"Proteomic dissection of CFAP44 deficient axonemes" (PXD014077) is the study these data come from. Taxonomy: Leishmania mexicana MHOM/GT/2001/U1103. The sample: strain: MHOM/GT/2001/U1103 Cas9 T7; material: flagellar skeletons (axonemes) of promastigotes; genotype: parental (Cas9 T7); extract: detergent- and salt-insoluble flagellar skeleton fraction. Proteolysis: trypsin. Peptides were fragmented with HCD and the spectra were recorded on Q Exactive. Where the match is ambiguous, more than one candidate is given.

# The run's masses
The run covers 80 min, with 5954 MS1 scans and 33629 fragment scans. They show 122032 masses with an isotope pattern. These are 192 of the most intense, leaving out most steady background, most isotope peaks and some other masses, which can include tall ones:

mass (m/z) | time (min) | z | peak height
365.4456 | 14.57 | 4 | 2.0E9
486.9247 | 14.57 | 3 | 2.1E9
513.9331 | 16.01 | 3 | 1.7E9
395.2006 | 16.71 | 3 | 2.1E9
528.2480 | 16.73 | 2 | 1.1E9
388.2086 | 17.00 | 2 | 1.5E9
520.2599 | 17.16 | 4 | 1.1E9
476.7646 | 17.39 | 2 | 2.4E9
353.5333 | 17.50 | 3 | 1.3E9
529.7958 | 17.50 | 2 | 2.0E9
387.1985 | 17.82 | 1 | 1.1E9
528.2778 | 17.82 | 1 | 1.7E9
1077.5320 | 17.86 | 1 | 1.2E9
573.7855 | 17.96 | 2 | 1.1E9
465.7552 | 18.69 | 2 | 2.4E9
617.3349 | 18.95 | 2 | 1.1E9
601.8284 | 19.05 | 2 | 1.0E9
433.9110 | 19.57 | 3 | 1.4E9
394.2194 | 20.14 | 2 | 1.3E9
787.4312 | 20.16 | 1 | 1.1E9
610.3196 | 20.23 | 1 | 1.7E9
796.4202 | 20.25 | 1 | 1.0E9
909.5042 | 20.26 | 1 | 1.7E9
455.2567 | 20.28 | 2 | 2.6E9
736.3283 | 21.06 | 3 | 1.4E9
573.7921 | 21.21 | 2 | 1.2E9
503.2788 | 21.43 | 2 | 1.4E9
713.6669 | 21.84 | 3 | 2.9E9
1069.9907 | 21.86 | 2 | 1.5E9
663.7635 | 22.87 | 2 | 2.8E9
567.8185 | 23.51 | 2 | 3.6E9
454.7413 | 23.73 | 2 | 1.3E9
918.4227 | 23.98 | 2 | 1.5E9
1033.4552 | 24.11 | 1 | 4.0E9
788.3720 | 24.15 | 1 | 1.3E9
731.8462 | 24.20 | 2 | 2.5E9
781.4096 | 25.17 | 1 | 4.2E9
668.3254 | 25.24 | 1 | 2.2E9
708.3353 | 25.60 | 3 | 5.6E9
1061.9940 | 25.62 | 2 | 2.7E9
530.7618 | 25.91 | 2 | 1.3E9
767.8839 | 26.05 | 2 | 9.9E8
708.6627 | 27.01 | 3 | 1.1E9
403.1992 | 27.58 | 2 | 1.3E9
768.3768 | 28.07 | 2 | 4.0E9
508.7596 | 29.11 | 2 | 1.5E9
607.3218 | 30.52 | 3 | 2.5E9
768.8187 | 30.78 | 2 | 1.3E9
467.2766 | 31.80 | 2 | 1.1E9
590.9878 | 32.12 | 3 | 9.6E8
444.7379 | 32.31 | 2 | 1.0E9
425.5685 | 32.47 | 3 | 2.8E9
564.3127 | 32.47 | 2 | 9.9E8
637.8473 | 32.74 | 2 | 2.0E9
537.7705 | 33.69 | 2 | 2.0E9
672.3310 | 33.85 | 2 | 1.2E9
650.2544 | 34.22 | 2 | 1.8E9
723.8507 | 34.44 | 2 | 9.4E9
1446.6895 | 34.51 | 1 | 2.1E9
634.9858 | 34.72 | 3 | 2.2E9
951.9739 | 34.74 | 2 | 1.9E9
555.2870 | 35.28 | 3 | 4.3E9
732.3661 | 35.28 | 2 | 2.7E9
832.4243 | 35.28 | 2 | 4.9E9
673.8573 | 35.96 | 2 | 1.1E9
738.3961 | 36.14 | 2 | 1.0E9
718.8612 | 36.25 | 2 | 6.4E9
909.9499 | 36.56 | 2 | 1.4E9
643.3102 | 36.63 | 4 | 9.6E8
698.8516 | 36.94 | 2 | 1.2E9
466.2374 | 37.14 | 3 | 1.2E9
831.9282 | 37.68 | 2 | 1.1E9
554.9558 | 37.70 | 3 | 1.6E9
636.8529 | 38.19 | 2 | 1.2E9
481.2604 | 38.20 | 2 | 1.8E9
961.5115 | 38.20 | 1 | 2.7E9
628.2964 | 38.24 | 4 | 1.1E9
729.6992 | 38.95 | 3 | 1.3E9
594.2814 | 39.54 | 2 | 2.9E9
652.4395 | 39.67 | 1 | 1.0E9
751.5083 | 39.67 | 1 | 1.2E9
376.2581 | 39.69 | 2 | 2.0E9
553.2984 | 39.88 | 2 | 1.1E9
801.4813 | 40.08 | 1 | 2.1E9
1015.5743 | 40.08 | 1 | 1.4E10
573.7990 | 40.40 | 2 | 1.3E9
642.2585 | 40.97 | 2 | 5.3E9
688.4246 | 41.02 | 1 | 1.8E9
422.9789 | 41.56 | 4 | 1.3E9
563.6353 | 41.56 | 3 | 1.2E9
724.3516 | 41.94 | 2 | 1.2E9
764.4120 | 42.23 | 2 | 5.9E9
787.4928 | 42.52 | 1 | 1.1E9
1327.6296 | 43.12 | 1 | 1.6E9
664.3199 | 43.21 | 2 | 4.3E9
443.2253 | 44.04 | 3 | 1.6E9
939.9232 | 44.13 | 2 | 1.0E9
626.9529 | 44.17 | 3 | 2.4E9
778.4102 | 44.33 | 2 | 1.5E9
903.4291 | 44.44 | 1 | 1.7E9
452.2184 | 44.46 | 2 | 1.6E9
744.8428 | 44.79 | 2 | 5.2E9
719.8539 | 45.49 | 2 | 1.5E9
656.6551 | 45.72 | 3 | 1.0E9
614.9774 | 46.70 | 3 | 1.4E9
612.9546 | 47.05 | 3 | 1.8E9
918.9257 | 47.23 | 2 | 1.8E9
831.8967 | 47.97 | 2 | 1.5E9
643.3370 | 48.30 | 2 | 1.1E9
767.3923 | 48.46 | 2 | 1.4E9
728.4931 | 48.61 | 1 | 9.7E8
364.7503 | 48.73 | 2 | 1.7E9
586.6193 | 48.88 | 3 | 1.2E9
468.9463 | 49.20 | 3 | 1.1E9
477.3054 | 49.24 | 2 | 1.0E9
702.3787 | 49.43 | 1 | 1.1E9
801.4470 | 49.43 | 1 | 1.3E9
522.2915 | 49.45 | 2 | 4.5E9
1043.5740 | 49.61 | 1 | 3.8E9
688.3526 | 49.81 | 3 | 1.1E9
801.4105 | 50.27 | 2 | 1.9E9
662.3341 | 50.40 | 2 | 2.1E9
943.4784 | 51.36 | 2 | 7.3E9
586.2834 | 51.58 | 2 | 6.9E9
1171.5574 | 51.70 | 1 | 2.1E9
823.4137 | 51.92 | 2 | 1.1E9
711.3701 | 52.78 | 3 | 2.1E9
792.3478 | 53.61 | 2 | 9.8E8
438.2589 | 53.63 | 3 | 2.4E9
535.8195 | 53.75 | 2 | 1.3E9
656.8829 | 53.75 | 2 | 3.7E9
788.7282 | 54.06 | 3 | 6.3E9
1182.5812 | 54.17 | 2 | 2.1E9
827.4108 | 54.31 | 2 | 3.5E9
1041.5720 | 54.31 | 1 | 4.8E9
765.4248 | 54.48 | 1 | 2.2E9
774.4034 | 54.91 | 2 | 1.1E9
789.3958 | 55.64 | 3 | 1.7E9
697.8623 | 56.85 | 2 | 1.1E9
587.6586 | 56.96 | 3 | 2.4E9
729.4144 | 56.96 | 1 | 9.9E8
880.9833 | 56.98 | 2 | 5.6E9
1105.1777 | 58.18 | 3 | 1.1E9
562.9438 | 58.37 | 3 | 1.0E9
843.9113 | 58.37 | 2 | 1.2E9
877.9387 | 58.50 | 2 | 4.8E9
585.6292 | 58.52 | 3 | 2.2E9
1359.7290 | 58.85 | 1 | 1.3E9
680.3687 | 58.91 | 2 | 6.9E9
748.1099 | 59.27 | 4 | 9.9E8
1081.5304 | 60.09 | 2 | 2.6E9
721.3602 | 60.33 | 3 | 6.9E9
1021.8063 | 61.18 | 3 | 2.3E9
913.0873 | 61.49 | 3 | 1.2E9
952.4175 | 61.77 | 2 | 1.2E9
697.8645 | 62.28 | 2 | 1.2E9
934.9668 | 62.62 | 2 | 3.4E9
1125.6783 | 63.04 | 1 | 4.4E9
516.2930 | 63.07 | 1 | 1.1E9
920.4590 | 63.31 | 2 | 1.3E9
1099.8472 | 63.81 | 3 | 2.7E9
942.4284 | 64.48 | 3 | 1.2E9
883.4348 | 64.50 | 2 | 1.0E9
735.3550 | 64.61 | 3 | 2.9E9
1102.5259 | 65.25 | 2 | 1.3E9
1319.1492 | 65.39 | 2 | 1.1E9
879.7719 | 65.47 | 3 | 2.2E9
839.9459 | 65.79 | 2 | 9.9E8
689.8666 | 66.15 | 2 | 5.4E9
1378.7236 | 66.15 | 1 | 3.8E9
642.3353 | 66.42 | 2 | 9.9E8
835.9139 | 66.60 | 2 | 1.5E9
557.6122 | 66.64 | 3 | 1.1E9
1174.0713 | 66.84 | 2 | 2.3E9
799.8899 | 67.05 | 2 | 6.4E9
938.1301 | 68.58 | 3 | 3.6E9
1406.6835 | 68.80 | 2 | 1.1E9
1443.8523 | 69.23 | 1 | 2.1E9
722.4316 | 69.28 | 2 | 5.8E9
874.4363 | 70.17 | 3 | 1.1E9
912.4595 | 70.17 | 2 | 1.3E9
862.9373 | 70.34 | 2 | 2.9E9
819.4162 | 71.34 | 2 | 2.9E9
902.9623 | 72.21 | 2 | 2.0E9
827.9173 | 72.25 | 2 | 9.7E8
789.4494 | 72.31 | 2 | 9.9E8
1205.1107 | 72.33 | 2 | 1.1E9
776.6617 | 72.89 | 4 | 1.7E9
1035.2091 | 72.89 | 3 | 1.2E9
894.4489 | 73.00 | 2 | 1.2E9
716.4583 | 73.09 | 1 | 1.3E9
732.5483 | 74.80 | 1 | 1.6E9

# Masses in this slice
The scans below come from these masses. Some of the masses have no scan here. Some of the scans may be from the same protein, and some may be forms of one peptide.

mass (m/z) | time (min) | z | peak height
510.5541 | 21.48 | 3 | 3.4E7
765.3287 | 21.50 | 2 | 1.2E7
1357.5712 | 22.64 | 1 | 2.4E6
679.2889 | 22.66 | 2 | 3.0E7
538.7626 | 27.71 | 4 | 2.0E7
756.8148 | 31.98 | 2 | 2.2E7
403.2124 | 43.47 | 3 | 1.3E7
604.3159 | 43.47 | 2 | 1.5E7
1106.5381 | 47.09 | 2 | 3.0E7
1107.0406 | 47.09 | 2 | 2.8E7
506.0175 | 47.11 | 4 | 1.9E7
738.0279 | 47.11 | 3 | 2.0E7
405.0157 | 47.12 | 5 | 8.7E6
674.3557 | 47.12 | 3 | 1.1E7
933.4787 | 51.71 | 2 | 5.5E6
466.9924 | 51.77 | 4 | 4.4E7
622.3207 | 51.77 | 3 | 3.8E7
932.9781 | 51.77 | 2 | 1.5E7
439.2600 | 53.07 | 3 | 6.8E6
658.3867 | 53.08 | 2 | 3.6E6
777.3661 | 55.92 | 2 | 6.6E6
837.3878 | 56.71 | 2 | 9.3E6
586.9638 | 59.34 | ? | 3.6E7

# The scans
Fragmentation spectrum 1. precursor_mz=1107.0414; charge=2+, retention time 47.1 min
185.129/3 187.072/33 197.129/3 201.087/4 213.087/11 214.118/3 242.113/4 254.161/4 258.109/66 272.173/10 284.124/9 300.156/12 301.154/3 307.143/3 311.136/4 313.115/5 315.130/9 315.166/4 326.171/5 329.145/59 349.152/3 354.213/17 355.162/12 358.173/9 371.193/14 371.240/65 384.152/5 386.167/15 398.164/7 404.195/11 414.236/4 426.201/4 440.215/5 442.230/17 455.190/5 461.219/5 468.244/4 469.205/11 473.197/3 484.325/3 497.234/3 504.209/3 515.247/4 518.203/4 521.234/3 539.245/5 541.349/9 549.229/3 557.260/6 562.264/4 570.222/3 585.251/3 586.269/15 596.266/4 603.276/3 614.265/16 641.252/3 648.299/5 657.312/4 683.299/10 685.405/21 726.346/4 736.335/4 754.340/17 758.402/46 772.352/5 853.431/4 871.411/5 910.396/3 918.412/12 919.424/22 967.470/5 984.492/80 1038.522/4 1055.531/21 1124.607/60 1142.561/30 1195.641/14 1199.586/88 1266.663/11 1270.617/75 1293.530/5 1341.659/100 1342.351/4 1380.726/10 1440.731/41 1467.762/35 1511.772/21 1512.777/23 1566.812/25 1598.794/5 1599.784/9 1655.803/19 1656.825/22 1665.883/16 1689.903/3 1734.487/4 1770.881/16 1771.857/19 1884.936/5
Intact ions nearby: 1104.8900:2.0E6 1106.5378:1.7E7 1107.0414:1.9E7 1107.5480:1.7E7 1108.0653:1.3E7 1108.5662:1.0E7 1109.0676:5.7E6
Peaks accounted for: y3 +PVR 371.240 | y4 +I 484.325 | y5 +G 541.349 | y7 +GC(+57.02) 758.402 | y9 +PE 984.492 | y10 +A 1055.531 | y11 +S 1142.561 | y12 +G 1199.586 | y13 +A 1270.617 | y14 +A 1341.659 | y15 +V 1440.731 | y16 +A 1511.772 | y17 +S 1598.794 | y18 +G 1655.803 | b2 +DA 187.072 | b3 +A 258.109 | b4 +A 329.145 | b5 +L 442.230 | b6 +D 557.260 | b9 +GSA 772.352 | b10 +V 871.411 | y3-NH3 354.213 | y9-NH3 967.470 | b4-H2O 311.136 | b6-H2O 539.245 | b7-H2O 596.266 | b8-H2O 683.299 | b9-H2O 754.340 | a4 301.154 | a5 414.236 | internal AL 185.129 | internal PV 197.129 | internal AAA 214.118 | internal PEG 284.124 | internal ALD 300.156 | internal GSAV 315.166 | internal APEG 355.162 | internal AALD 371.193 | internal PEGC(+57.02)GI 614.265 | y16 isotope 1512.777
Peptide call: DAAALDGSAVAAGSAPEGC(+57.02)GIPVR as its M+1 isotope
Match confidence: secure, 99%
Could also be: none close

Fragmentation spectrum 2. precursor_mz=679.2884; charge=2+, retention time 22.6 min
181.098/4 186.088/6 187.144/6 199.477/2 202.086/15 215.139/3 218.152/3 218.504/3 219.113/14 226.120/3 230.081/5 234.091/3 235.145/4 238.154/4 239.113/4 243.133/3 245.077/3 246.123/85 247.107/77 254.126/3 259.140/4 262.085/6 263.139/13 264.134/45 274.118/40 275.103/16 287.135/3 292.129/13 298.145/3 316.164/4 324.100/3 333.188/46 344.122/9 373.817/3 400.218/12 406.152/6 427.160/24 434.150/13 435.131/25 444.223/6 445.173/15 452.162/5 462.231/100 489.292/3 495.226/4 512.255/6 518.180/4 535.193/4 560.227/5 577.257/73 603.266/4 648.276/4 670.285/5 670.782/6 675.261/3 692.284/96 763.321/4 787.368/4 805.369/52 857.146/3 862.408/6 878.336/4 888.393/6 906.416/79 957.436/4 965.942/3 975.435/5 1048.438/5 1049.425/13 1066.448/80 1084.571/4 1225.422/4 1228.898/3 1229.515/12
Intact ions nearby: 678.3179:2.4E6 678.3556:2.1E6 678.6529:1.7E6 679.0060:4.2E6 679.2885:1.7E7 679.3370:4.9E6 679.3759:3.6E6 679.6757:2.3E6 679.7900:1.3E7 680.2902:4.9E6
Peaks accounted for: y3 +GTR 333.188 | y4 +E 462.231 | y5 +D 577.257 | y6 +D 692.284 | y7 +I 805.369 | y8 +T 906.416 | y9 +C(+57.02) 1066.448 | y10 +Y 1229.515 | b2 +QY 292.129 | b3 +C(+57.02) 452.162 | y2-NH3 259.140 | y3-NH3 316.164 | y4-H2O 444.223 | y5-NH3 560.227 | y6-NH3 675.261 | y9-H2O 1048.438 | y9-NH3 1049.425 | b2-H2O 274.118 | b2-NH3 275.103 | b3-H2O 434.150 | b3-NH3 435.131 | b4-H2O 535.193 | b5-H2O 648.276 | b7-H2O 878.336 | a2 264.134 | precursor-H2O^2 670.285 | internal TI-CO 187.144 | internal TI 215.139 | internal C(+57.02)T-CO 234.091 | internal DE 245.077 | internal C(+57.02)T 262.085 | internal YC(+57.02) 324.100 | precursor-H2O^2 isotope 670.782
Peptide call: QYC(+57.02)TIDDEGTR
Match confidence: secure, 99%
Could also be: none close

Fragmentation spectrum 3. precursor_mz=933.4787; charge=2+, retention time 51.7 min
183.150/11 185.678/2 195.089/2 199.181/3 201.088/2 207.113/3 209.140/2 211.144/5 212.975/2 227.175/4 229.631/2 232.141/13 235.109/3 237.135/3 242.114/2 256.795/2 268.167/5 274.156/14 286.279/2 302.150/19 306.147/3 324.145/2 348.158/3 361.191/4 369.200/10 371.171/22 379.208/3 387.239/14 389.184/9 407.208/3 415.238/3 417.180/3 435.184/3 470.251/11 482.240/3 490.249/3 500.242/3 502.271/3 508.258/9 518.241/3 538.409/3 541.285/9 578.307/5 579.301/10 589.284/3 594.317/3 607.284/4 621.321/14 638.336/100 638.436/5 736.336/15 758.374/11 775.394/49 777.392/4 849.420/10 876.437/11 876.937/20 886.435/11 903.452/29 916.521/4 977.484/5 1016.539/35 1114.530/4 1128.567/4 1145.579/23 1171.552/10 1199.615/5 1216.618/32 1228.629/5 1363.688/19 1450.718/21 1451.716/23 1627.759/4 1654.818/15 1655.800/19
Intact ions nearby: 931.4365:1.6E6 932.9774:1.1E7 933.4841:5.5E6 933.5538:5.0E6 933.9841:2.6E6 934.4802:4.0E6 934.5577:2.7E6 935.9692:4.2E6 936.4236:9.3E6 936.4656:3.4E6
Peaks accounted for: y2 +GR 232.141 | y3 +H 369.200 | y4 +T 470.251 | y5 +A 541.285 | y6 +P 638.336 | y7 +H 775.394 | y8 +Q 903.452 | y9 +L 1016.539 | y10 +E 1145.579 | y11 +A 1216.618 | y12 +F 1363.688 | y13 +S 1450.718 | y15 +GF 1654.818 | y16^2 +P 876.437 | b2 +LP 211.144 | b3 +G 268.167 | b4 +F 415.238 | b5 +S 502.271 | b8 +FAE 849.420 | y7-NH3 758.374 | y8-NH3 886.435 | y10-NH3 1128.567 | a2 183.150 | a4 387.239 | internal HG 195.089 | internal AE 201.088 | internal FS-CO 207.113 | internal FS 235.109 | internal PGF 302.150 | internal SFA 306.147 | internal FAE 348.158 | internal LQH 379.208 | internal PGFS 389.184 | internal HPAT 407.208 | internal SFAE 435.184 | internal PGFSFA 607.284 | y16^2 isotope 876.937 | y13 isotope 1451.716
Peptide call: LPGFSFAELQHPATHGR as its M+1 isotope
Match confidence: secure, 99%
Could also be: none close

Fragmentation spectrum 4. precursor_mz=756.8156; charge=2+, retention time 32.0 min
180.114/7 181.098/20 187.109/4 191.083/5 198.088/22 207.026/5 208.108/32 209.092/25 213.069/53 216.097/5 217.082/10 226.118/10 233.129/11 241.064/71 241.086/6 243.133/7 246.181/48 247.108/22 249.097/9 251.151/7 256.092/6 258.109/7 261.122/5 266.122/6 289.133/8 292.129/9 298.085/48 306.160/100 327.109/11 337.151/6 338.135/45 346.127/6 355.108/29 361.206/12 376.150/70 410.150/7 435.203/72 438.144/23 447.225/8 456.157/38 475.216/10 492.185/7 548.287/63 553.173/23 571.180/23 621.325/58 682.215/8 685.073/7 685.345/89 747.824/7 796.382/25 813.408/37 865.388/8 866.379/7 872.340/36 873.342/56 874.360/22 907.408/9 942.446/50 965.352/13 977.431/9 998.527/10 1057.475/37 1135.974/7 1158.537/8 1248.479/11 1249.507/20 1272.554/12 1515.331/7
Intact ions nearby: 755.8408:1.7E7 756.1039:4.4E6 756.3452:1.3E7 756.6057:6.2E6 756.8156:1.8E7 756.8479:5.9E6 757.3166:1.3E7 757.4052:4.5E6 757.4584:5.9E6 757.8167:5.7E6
Peaks accounted for: y2 +MR 306.160 | y3 +E 435.203 | y4 +I 548.287 | y5 +H 685.345 | y6 +Q 813.408 | y7 +E 942.446 | y8 +D 1057.475 | y9 +T 1158.537 | y11 +GG 1272.554 | b2 +C(+39.99)P 241.064 | b3 +G 298.085 | b4 +G 355.108 | b5 +T 456.157 | b6 +D 571.180 | b9 +EQH 965.352 | y2-NH3 289.133 | y6-NH3 796.382 | b5-H2O 438.144 | b6-H2O 553.173 | b7-H2O 682.215 | a2 213.069 | internal GGT-H2O 198.088 | internal GGT 216.097 | internal TD 217.082 | internal IE 243.133 | internal HI 251.151 | internal EQ 258.109 | internal TDE 346.127
Peptide call: C(+39.99)PGGTDEQHIEMR
Match confidence: favoured, 75%
Could also be: none close

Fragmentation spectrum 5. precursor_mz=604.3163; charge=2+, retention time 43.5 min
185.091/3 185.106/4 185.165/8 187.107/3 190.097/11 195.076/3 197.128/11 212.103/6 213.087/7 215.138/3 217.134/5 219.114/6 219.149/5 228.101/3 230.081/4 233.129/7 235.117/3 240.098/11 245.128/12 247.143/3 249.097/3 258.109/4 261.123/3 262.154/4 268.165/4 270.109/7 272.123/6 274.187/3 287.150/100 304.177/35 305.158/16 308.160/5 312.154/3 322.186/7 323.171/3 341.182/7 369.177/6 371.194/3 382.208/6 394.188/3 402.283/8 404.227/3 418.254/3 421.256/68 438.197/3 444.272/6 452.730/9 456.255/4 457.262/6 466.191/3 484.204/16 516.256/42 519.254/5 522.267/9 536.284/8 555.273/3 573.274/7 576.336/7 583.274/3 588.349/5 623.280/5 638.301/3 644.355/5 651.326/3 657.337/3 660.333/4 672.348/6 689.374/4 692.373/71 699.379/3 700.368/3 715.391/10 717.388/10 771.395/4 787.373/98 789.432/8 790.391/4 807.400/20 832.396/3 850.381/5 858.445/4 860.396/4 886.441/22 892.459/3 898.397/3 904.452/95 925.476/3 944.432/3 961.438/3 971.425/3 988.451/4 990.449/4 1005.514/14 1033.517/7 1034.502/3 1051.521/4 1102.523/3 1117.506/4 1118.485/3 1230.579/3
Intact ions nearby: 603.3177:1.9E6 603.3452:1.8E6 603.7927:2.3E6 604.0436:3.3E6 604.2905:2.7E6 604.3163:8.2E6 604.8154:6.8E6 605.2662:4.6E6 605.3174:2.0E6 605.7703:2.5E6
Peaks accounted for: y2 +FR 322.186 | y3 +V 421.256 | y4 +D 536.284 | y6 +GV 692.373 | y7 +D 807.400 | y8 +P 904.452 | y8^2 452.730 | b2 +FR 304.177 | b4 +PD 516.256 | b5 +G 573.274 | b6 +V 672.348 | b7 +D 787.373 | b7^2 394.188 | b8 +V 886.441 | b9 +F 1033.517 | y2-NH3 305.158 | y3-NH3 404.227 | y4-NH3 519.254 | y9-NH3^2 522.267 | b2-NH3 287.150 | b5-H2O 555.273 | a6 644.355 | a8 858.445 | a9 1005.514 | internal PD-CO 185.091 | internal PD 213.087 | internal VF-CO 219.149 | internal VF 247.143 | internal PDG 270.109 | internal DGV 272.123 | internal PDGV 369.177 | internal PDGVD 484.204 | internal PDGVDV 583.274
Peptide call: FRPDGVDVFR
Match confidence: secure, 99%
Could also be: none close
Probably mixed in: EQIEQMIRDSEQHAEADRVK (4+, m/z 603.80): b2 258.109 | b3 371.194 | y3 402.283 | y5 588.349 | y6 717.388 | b10 1230.579

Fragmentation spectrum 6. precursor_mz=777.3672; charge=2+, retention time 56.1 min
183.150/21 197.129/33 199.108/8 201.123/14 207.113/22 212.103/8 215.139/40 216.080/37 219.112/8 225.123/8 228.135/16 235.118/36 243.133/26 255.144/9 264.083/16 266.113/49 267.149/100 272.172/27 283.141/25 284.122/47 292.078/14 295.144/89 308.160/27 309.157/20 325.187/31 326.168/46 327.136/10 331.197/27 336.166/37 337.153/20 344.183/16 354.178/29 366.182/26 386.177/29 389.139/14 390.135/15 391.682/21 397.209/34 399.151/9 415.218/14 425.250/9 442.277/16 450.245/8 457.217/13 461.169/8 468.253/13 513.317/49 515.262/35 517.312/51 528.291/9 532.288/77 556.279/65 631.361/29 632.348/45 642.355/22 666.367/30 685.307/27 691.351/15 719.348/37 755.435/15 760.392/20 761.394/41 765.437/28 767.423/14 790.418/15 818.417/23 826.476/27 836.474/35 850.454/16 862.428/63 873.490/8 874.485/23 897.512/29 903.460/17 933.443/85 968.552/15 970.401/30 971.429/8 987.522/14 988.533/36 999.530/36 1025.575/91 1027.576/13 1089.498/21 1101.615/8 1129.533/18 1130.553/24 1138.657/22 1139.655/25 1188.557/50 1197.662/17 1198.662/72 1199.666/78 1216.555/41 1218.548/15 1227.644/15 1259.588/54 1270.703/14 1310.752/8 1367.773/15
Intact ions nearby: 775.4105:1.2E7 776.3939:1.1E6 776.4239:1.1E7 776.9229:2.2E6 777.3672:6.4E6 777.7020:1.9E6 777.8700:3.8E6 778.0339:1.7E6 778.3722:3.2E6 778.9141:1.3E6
Peaks accounted for: y5 517.312 | y6 +D 632.348 | y8 +TE 862.428 | y10 +YY 1188.557 | y11 +A 1259.588 | b2 +FF 295.144 | b3 +A 366.182 | y6-NH3^2 308.160 | a2 267.149
Peptide call: FFAYYTEDVVGSR
Match confidence: probable, 90%
Could also be: none close

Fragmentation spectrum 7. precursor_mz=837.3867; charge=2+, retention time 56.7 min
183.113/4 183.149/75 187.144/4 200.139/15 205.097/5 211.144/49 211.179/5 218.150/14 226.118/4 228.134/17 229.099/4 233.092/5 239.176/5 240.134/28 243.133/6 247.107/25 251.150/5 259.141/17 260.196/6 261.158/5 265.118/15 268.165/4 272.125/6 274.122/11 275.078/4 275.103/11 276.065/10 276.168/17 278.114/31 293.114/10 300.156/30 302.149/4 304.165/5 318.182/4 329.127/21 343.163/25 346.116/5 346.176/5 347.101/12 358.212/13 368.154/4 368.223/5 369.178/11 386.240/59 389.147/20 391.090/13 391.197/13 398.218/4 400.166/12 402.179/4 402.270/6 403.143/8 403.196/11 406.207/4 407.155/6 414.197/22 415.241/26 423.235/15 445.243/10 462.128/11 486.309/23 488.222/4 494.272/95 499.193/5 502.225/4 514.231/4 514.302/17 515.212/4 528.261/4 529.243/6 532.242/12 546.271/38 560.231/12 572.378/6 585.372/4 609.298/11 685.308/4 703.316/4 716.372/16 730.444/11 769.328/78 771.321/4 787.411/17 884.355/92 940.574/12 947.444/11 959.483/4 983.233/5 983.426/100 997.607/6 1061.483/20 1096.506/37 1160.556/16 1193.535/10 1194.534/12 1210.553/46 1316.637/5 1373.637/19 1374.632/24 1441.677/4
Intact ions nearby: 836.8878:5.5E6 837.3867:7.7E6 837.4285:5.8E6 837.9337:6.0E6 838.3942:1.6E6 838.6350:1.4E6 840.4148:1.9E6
Peaks accounted for: y2 +TR 276.168 | y3 +F 423.235 | y4 +A 494.272 | y5 +D 609.298 | y6 +C(+57.02) 769.328 | y7 +D 884.355 | y8 +V 983.426 | y9 +L 1096.506 | y10 +N 1210.553 | b3 +GLE 300.156 | y2-NH3 259.141 | y3-NH3 406.207 | y10-NH3 1193.535 | b5-NH3 560.231 | internal C(+57.02)DA 347.101 | internal EYN-H2O 389.147 | internal DC(+57.02)D 391.090 | internal YNL 391.197 | internal EYN 407.155 | internal DC(+57.02)DA 462.128 | y10-NH3 isotope 1194.534
Peptide call: GLEYNLVDC(+57.02)DAFTR as its M+1 isotope
Match confidence: secure, 99%
Could also be: none close

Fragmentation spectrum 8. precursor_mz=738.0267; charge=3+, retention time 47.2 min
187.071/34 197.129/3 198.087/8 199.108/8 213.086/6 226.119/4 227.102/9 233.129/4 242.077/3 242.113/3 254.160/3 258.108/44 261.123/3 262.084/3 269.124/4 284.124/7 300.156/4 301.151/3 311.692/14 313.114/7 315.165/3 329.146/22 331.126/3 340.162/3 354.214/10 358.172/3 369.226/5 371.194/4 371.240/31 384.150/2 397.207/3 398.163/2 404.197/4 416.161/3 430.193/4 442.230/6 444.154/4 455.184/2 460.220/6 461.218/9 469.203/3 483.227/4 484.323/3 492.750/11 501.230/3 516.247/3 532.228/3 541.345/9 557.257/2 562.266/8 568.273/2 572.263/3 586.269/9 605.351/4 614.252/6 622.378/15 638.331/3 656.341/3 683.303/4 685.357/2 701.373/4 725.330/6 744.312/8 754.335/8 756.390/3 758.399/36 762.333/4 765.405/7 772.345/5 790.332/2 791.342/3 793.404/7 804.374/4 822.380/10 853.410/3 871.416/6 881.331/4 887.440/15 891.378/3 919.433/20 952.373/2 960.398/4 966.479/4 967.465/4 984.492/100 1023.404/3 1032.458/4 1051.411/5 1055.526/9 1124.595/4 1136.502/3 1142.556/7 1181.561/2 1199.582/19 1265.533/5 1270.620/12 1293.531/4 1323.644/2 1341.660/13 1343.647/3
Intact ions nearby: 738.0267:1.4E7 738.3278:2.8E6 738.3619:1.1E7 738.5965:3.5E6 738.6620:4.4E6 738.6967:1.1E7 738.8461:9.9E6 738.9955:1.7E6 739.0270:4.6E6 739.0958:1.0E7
Peaks accounted for: y3 +PVR 371.240 | y4 +I 484.323 | y5 +G 541.345 | y6 +C(+57.02) 701.373 | y7 +G 758.399 | y8 +E 887.440 | y9 +P 984.492 | y9^2 492.750 | y10 +A 1055.526 | y11 +S 1142.556 | y12 +G 1199.582 | y13 +A 1270.620 | y14 +A 1341.660 | y16^2 +AV 756.390 | b2 +DA 187.071 | b3 +A 258.108 | b4 +A 329.146 | b5 +L 442.230 | b6 +D 557.257 | b9 +GSA 772.345 | b10 +V 871.416 | y3-NH3 354.214 | y9-H2O 966.479 | y9-NH3 967.465 | y12-H2O 1181.561 | y14-H2O 1323.644 | b8-H2O 683.303 | b9-H2O 754.335 | b10-H2O 853.410 | a4 301.151 | internal PV 197.129 | internal PE-CO 199.108 | internal PE 227.102 | internal PEG 284.124 | internal ALD 300.156 | internal GSAV 315.165 | internal DGSA 331.126 | internal AALD 371.194 | internal PEGC(+57.02) 444.154
Peptide call: DAAALDGSAVAAGSAPEGC(+57.02)GIPVR
Match confidence: secure, 99%
Could also be: none close

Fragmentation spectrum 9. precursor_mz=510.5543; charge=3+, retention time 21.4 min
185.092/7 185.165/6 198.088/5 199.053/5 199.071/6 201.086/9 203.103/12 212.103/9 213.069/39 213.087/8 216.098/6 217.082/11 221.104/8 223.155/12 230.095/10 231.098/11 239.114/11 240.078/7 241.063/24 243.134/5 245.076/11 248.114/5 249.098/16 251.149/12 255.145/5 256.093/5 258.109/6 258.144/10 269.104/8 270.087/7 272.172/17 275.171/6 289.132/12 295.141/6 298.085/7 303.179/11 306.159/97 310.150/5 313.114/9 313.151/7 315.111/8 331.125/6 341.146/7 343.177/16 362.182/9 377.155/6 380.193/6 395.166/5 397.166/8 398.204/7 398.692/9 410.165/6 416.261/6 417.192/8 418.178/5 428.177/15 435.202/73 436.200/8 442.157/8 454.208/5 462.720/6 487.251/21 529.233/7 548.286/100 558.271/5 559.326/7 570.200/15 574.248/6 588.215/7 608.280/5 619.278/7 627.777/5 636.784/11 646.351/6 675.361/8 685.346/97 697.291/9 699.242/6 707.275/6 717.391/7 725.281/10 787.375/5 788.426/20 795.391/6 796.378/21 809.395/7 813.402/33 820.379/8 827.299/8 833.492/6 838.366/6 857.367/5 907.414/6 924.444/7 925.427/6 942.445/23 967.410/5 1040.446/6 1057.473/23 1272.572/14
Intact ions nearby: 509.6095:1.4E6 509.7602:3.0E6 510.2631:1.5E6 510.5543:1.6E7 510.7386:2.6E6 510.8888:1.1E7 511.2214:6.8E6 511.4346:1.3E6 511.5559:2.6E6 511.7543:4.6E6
Peaks accounted for: y2 +MR 306.159 | y3 +E 435.202 | y4 +I 548.286 | y5 +H 685.346 | y5^2 343.177 | y6 +Q 813.402 | y7 +E 942.445 | y8 +D 1057.473 | y8^2 529.233 | y10^2 +GT 608.280 | y11 +G 1272.572 | y11^2 636.784 | b3 +C(+57.02)PG 315.111 | b6 +GTD 588.215 | y2-NH3 289.132 | y3-H2O 417.192 | y3-NH3 418.178 | y6-H2O 795.391 | y6-NH3 796.378 | y6-H2O^2 398.204 | y6-NH3^2 398.692 | y7-H2O 924.444 | y7-NH3 925.427 | y7-H2O^2 462.720 | y8-NH3 1040.446 | y11-H2O^2 627.777 | b2-H2O 240.078 | b6-H2O 570.200 | b7-H2O 699.242 | b8-H2O 827.299 | a2 230.095 | internal GGT-H2O 198.088 | internal TD-H2O 199.071 | internal PGG 212.103 | internal GGT 216.098 | internal TD 217.082 | internal HI-CO 223.155 | internal IE 243.134 | internal DE 245.076 | internal HI 251.149 | internal EQ 258.109 | internal PGGT 313.151 | internal GGTD 331.125 | internal HIE-H2O 362.182 | internal EQH-H2O 377.155 | internal HIE 380.193 | internal EQH 395.166 | internal PGGTD 428.177
Peptide call: C(+57.02)PGGTDEQHIEMR
Match confidence: secure, 99%
Could also be: none close

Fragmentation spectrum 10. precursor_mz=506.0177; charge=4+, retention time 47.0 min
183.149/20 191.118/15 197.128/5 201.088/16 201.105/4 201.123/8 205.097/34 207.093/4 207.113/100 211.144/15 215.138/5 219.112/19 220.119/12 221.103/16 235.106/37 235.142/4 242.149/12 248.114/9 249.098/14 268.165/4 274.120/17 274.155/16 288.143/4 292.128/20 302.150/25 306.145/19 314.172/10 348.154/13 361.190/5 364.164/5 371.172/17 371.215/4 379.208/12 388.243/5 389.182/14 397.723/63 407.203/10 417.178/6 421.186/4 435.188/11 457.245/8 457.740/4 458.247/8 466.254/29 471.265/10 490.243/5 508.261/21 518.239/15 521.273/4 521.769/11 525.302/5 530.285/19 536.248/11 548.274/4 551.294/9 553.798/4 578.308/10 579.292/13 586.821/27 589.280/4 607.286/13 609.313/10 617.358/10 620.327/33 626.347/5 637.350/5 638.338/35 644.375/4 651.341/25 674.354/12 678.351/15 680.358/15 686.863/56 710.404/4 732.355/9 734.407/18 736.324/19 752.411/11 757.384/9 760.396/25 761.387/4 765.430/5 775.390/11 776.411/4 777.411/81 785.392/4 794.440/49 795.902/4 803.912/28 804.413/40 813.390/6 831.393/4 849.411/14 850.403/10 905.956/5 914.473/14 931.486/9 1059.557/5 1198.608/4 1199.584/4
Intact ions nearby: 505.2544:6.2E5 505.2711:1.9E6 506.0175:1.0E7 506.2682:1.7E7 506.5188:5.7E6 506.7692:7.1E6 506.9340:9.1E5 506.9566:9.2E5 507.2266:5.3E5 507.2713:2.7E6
Peaks accounted for: y3 +GRR 388.243 | y4 +H 525.302 | y5 +T 626.347 | y7 +PA 794.440 | y7^2 397.723 | y8 +H 931.486 | y8^2 466.254 | y9 +Q 1059.557 | y9^2 530.285 | y10^2 +L 586.821 | y11^2 +E 651.341 | y12^2 +A 686.863 | y12^3 458.247 | y13^2 +F 760.396 | y14^2 +S 803.912 | y16^2 +GF 905.956 | b2 +LP 211.144 | b3 +G 268.165 | b8 849.411 | y3-NH3 371.215 | y5-NH3 609.313 | y6-NH3 680.358 | y7-NH3 777.411 | y8-NH3 914.473 | y8-H2O^2 457.245 | y8-NH3^2 457.740 | y9-H2O^2 521.273 | y9-NH3^2 521.769 | y10-NH3^2 578.308 | y12-NH3^2 678.351 | b8-H2O 831.393 | a2 183.149 | precursor^3 674.354 | internal GFS-H2O 274.120 | internal GFS 292.128 | internal PGF 302.150 | internal SFA 306.145 | internal AEL 314.172 | internal FAE 348.154 | internal LQH 379.208 | internal PGFS 389.182 | internal HPAT 407.203 | internal SFAE 435.188 | internal PGFSF 536.248 | internal PGFSFA 607.286 | internal PATHGR 620.327 | y14^2 isotope 804.413
Peptide call: LPGFSFAELQHPATHGRR
Match confidence: secure, 99%
Could also be: none close

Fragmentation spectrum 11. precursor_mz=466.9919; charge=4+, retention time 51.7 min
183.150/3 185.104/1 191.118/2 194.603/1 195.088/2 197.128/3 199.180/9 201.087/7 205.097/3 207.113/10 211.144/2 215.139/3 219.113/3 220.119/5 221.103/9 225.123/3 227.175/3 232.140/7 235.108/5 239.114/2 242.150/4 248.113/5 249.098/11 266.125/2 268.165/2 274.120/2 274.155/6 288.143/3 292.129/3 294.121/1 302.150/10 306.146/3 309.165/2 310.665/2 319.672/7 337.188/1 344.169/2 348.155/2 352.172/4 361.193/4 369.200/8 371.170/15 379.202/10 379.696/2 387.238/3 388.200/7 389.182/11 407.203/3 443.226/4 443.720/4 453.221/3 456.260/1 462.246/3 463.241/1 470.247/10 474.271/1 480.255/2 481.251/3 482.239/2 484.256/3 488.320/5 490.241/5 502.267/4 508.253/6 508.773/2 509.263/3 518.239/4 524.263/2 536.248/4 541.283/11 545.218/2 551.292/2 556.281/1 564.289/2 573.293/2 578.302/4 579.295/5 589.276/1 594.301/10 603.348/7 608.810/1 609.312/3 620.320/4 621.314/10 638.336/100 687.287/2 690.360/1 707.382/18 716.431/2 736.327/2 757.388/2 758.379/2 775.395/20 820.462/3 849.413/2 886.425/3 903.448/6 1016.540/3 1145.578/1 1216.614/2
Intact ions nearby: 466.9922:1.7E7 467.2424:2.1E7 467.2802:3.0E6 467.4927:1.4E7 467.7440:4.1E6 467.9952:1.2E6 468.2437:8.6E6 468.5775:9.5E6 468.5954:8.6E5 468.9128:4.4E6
Relative to scan 10, this peptide measures about 156.10 Da lighter. Shared peaks include scan 10's b2, b3 and b8. Moved by the same mass, divided by the ion's charge: scan 10's y3 to 232.140 (y2 here), y4 to 369.200 (y3 here), y5 to 470.247 (y4 here), y7 to 638.336 (y6 here), y7^2 to 319.672 (y6^2 here).
Peaks accounted for: y2 +GR 232.140 | y3 +H 369.200 | y3^2 185.104 | y4 +T 470.247 | y5 +A 541.283 | y6 +P 638.336 | y6^2 319.672 | y7 +H 775.395 | y7^2 388.200 | y8 +Q 903.448 | y9 +L 1016.540 | y9^2 508.773 | y10 +E 1145.578 | y10^2 573.293 | y11 +A 1216.614 | y11^2 608.810 | b2 +LP 211.144 | b3 +G 268.165 | b5 +FS 502.267 | b8 +FAE 849.413 | y3-NH3 352.172 | y4-NH3 453.221 | y6-H2O 620.320 | y6-NH3 621.314 | y6-H2O^2 310.665 | y7-H2O 757.388 | y8-NH3 886.425 | y8-H2O^2 443.226 | y8-NH3^2 443.720 | b5-H2O 484.256 | a2 183.150 | a5 474.271 | internal FA-CO 191.118 | internal HG 195.088 | internal AE 201.087 | internal GF 205.097 | internal FS-CO 207.113 | internal FA 219.113 | internal TH-H2O 221.103 | internal FS 235.108 | internal TH 239.114 | internal LQ 242.150 | internal QH 266.125 | internal GFS-H2O 274.120 | internal GFS 292.129 | internal PGF 302.150 | internal SFA 306.146 | internal FAE 348.155 | internal PGFS 389.182 | internal HPAT 407.203 | internal ELQH 508.253 | internal PGFSF 536.248
Peptide call: LPGFSFAELQHPATHGR
Match confidence: secure, 99%
Could also be: none close

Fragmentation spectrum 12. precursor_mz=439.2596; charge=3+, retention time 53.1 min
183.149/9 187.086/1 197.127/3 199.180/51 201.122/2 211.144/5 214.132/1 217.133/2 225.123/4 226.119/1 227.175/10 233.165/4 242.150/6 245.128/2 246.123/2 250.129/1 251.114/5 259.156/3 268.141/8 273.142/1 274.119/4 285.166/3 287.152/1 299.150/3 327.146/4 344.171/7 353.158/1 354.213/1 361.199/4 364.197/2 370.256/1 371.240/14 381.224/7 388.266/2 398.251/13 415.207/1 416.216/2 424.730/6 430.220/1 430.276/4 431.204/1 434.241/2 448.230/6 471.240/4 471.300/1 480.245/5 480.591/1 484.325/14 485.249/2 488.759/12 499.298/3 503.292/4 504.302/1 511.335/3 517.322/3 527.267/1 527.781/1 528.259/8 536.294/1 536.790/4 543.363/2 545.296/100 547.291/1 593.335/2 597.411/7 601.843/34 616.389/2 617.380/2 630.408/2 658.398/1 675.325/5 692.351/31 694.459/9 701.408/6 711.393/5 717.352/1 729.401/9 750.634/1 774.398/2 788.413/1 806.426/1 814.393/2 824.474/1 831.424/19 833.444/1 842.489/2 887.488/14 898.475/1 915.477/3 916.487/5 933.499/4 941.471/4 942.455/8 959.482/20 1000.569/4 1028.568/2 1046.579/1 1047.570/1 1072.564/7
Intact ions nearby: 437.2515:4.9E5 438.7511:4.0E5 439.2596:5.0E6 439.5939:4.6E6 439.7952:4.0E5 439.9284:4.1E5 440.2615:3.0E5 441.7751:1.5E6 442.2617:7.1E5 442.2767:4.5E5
Peaks accounted for: y2 +WR 361.199 | y3 +S 448.230 | y4^2 +P 273.142 | y5 +F 692.351 | y6^2 +R 424.730 | y7^2 +Q 488.759 | y8^2 +L 545.296 | y9^2 +I 601.843 | b2 +II 227.175 | y2-NH3 344.171 | y3-H2O 430.220 | y3-NH3 431.204 | y4-H2O 527.267 | y4-NH3 528.259 | y5-NH3 675.325 | y6-NH3 831.424 | y6-NH3^2 416.216 | y7-NH3 959.482 | y7-NH3^2 480.245 | y8-NH3 1072.564 | y8-H2O^2 536.294 | y8-NH3^2 536.790 | y9-NH3^2 593.335 | a2 199.180 | internal FP-CO 217.133 | internal LQ 242.150 | internal FP 245.128 | internal SW-CO 246.123 | internal SW 274.119 | internal QR 285.166 | internal LQR 398.251 | internal ILQR 511.335
Peptide call: IILQRFPSWR
Match confidence: secure, 99%
Could also be: none close

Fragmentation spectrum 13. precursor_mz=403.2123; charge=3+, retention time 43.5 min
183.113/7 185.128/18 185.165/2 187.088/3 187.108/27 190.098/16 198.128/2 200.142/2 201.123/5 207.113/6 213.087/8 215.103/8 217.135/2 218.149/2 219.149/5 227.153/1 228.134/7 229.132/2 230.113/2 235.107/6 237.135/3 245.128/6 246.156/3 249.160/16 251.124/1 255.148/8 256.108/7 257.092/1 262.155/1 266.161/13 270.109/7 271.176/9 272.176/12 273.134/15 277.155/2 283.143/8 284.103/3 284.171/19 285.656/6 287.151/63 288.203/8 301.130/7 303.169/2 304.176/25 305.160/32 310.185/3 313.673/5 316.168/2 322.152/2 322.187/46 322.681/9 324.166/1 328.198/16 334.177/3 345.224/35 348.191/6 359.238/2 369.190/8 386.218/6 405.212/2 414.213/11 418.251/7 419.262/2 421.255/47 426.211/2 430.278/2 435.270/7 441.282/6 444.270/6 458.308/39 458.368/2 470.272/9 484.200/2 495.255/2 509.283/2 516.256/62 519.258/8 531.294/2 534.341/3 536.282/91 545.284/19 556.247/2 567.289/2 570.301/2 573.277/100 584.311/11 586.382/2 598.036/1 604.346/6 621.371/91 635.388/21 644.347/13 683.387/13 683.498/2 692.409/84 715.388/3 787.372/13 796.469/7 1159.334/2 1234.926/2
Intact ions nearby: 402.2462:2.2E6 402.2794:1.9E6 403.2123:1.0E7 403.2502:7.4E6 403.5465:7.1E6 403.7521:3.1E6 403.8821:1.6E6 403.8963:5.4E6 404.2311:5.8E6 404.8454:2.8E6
Same neutral mass as scan 5, in a different charge state and at about the same time. The peaks in common include scan 5's b2, b4, b5, b7, y2, y3 and y4.
Peaks accounted for: y2 +FR 322.187 | y3 +V 421.255 | y4 +D 536.282 | b2 +FR 304.176 | b4 +PD 516.256 | b5 +G 573.277 | b7 +VD 787.372 | y2-NH3 305.160 | y4-NH3 519.258 | b2-NH3 287.151 | b5-NH3 556.247 | a5 545.284 | internal PDG 270.109 | internal RPD 369.190 | internal RPDG 426.211 | internal PDGVD 484.200
Peptide call: FRPDGVDVFR
Match confidence: secure, 99%
Could also be: none close
Probably mixed in: INWIVNSVHK (3+, m/z 403.90): b2 228.134 | y2 284.171 | b3 414.213 | y4 470.272 | y5 584.311 | y6 683.387 | y7 796.469

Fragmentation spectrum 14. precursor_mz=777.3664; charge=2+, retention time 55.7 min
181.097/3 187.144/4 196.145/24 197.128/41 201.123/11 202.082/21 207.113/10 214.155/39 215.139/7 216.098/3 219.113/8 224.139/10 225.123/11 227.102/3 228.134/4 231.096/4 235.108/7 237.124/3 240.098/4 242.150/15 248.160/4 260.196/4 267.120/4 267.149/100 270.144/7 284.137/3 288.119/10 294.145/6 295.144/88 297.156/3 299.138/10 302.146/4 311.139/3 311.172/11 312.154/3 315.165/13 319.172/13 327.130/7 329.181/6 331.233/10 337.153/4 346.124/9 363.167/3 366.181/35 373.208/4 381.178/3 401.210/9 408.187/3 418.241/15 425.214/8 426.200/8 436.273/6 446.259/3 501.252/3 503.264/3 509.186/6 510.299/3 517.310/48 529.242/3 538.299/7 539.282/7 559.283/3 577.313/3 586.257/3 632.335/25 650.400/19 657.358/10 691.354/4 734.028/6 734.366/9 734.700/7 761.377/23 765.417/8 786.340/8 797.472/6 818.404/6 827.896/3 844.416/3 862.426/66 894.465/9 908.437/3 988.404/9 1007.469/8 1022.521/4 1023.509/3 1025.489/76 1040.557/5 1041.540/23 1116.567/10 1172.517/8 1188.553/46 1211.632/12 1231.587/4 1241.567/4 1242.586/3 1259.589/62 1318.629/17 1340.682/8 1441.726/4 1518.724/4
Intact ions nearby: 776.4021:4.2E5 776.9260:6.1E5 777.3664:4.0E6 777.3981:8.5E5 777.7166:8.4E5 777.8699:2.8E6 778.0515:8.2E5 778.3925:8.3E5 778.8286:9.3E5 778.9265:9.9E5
The same precursor as scan 6 and at about the same time. Recurring here: scan 6's b2, b3, y5, y6, y8, y10 and y11.
Peaks accounted for: y3 +GSR 319.172 | y4 +V 418.241 | y5 +V 517.310 | y6 +D 632.335 | y7 +E 761.377 | y8 +T 862.426 | y9 +Y 1025.489 | y10 +Y 1188.553 | y11 +A 1259.589 | b2 +FF 295.144 | b3 +A 366.181 | b4 +Y 529.242 | y3-NH3 302.146 | y4-NH3 401.210 | y8-H2O 844.416 | a2 267.149 | a4 501.252 | internal AY-CO 207.113 | internal FA 219.113 | internal TE 231.096 | internal AY 235.108 | internal TED 346.124 | internal YTED 509.186
Peptide call: FFAYYTEDVVGSR
Match confidence: secure, 99%
Could also be: none close

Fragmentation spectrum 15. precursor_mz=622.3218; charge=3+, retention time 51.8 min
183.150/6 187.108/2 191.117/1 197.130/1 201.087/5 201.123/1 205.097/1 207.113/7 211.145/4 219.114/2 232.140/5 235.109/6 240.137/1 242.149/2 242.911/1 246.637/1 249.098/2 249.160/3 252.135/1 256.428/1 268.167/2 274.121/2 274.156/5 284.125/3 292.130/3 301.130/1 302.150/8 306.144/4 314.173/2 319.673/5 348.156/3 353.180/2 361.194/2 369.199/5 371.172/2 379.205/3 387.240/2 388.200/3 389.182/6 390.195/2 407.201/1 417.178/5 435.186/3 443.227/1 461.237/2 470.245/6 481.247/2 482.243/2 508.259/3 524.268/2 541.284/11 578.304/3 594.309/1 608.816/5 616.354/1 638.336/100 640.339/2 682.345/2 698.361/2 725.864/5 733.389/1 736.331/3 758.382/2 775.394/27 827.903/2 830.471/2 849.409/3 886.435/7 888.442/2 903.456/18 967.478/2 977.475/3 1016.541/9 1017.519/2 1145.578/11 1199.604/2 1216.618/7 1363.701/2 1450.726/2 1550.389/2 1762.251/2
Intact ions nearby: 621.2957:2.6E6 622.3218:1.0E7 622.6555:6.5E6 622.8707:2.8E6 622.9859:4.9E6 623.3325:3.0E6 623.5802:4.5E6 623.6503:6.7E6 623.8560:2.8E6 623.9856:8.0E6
Same neutral mass as scan 11, in a different charge state and at about the same time. Recurring here: that scan's y6^2, y7, y7^2, y8, y9, y10, y11 and y11^2.
Peaks accounted for: y2 +GR 232.140 | y3 +H 369.199 | y4 +T 470.245 | y5 +A 541.284 | y6 +P 638.336 | y6^2 319.673 | y7 +H 775.394 | y7^2 388.200 | y8 +Q 903.456 | y9 +L 1016.541 | y10 +E 1145.578 | y11 +A 1216.618 | y11^2 608.816 | y12 +F 1363.701 | y12^2 682.345 | y13 +S 1450.726 | y13^2 725.864 | y15^2 +GF 827.903 | b2 +LP 211.145 | b3 +G 268.167 | b8 849.409 | b13^2 698.361 | y5-NH3 524.268 | y7-NH3 758.382 | y8-NH3 886.435 | y8-H2O^2 443.227 | y11-NH3 1199.604 | a2 183.150 | internal FA-CO 191.117 | internal AE 201.087 | internal GF 205.097 | internal FS-CO 207.113 | internal FA 219.114 | internal FS 235.109 | internal LQ 242.149 | internal GFS-H2O 274.121 | internal GFS 292.130 | internal PGF 302.150 | internal SFA 306.144 | internal AEL 314.173 | internal FAE 348.156 | internal PGFS 389.182 | internal HPAT 407.201 | internal SFAE 435.186 | internal FAEL 461.237
Peptide call: LPGFSFAELQHPATHGR
Match confidence: secure, 99%
Could also be: none close

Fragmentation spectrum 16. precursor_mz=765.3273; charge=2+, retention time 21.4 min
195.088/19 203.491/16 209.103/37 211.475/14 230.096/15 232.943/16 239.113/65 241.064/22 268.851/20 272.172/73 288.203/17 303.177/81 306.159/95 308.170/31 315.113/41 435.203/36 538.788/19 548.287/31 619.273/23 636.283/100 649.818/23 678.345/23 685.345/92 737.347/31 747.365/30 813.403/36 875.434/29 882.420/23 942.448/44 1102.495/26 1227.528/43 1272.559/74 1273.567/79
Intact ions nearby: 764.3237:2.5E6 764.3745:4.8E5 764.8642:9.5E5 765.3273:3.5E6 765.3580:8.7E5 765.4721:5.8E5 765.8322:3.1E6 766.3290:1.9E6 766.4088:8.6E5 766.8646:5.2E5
The same neutral mass as scan 9, at another charge and at about the same time. Shared peaks include that scan's b3, y2, y3, y4, y5, y6, y7 and y11.
Peaks accounted for: y2 +MR 306.159 | y3 +E 435.203 | y4 +I 548.287 | y5 +H 685.345 | y6 +Q 813.403 | y7 +E 942.448 | y11 1272.559 | b3 +C(+57.02)PG 315.113 | a2 230.096 | y11 isotope 1273.567
Peptide call: C(+57.02)PGGTDEQHIEMR
Match confidence: secure, 99%
Could also be: none close

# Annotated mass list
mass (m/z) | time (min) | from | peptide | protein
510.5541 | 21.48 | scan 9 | C(+57.02)PGGTDEQHIEMR | Rib72 protein-like protein (E9AU74)
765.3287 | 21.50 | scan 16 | C(+57.02)PGGTDEQHIEMR | Rib72 protein-like protein (E9AU74)
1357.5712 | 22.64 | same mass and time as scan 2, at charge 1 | QYC(+57.02)TIDDEGTR | Rib72 protein-like protein (E9AU74)
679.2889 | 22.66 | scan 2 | QYC(+57.02)TIDDEGTR | Rib72 protein-like protein (E9AU74)
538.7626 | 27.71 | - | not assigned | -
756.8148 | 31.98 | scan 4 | C(+39.99)PGGTDEQHIEMR (uncertain) | Rib72 protein-like protein (E9AU74), if the peptide is right
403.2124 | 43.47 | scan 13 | FRPDGVDVFR | Rib72 protein-like protein (E9AU74)
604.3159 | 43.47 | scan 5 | FRPDGVDVFR | Rib72 protein-like protein (E9AU74)
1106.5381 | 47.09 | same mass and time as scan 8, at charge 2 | DAAALDGSAVAAGSAPEGC(+57.02)GIPVR | Rib72 protein-like protein (E9AU74)
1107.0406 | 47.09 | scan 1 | DAAALDGSAVAAGSAPEGC(+57.02)GIPVR as its M+1 isotope | Rib72 protein-like protein (E9AU74)
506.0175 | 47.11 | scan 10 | LPGFSFAELQHPATHGRR | Rib72 protein-like protein (E9AU74)
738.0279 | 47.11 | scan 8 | DAAALDGSAVAAGSAPEGC(+57.02)GIPVR | Rib72 protein-like protein (E9AU74)
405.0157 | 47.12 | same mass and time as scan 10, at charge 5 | LPGFSFAELQHPATHGRR | Rib72 protein-like protein (E9AU74)
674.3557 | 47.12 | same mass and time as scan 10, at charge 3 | LPGFSFAELQHPATHGRR | Rib72 protein-like protein (E9AU74)
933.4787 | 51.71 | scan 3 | LPGFSFAELQHPATHGR as its M+1 isotope | Rib72 protein-like protein (E9AU74)
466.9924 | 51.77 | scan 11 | LPGFSFAELQHPATHGR | Rib72 protein-like protein (E9AU74)
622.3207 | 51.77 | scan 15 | LPGFSFAELQHPATHGR | Rib72 protein-like protein (E9AU74)
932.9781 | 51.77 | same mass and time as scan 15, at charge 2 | LPGFSFAELQHPATHGR | Rib72 protein-like protein (E9AU74)
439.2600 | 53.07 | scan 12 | IILQRFPSWR | Rib72 protein-like protein (E9AU74)
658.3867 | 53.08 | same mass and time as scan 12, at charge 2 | IILQRFPSWR | Rib72 protein-like protein (E9AU74)
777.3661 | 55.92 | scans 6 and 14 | FFAYYTEDVVGSR | Rib72 protein-like protein (E9AU74)
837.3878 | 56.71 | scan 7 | GLEYNLVDC(+57.02)DAFTR as its M+1 isotope | Rib72 protein-like protein (E9AU74)
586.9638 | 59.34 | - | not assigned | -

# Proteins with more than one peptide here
- Scans 1, 2, 3, 5, 6, 7, 8, 9, 10, 11, 12, 13, 14, 15 and 16: 9 peptides of Rib72 protein-like protein (LMXM_36_6380, E9AU74). These scans cover residues 15-43, 47-80, 89-101, 143-152, 163-176 and 204-216 of its 741 residues. Scan 4 may belong here too.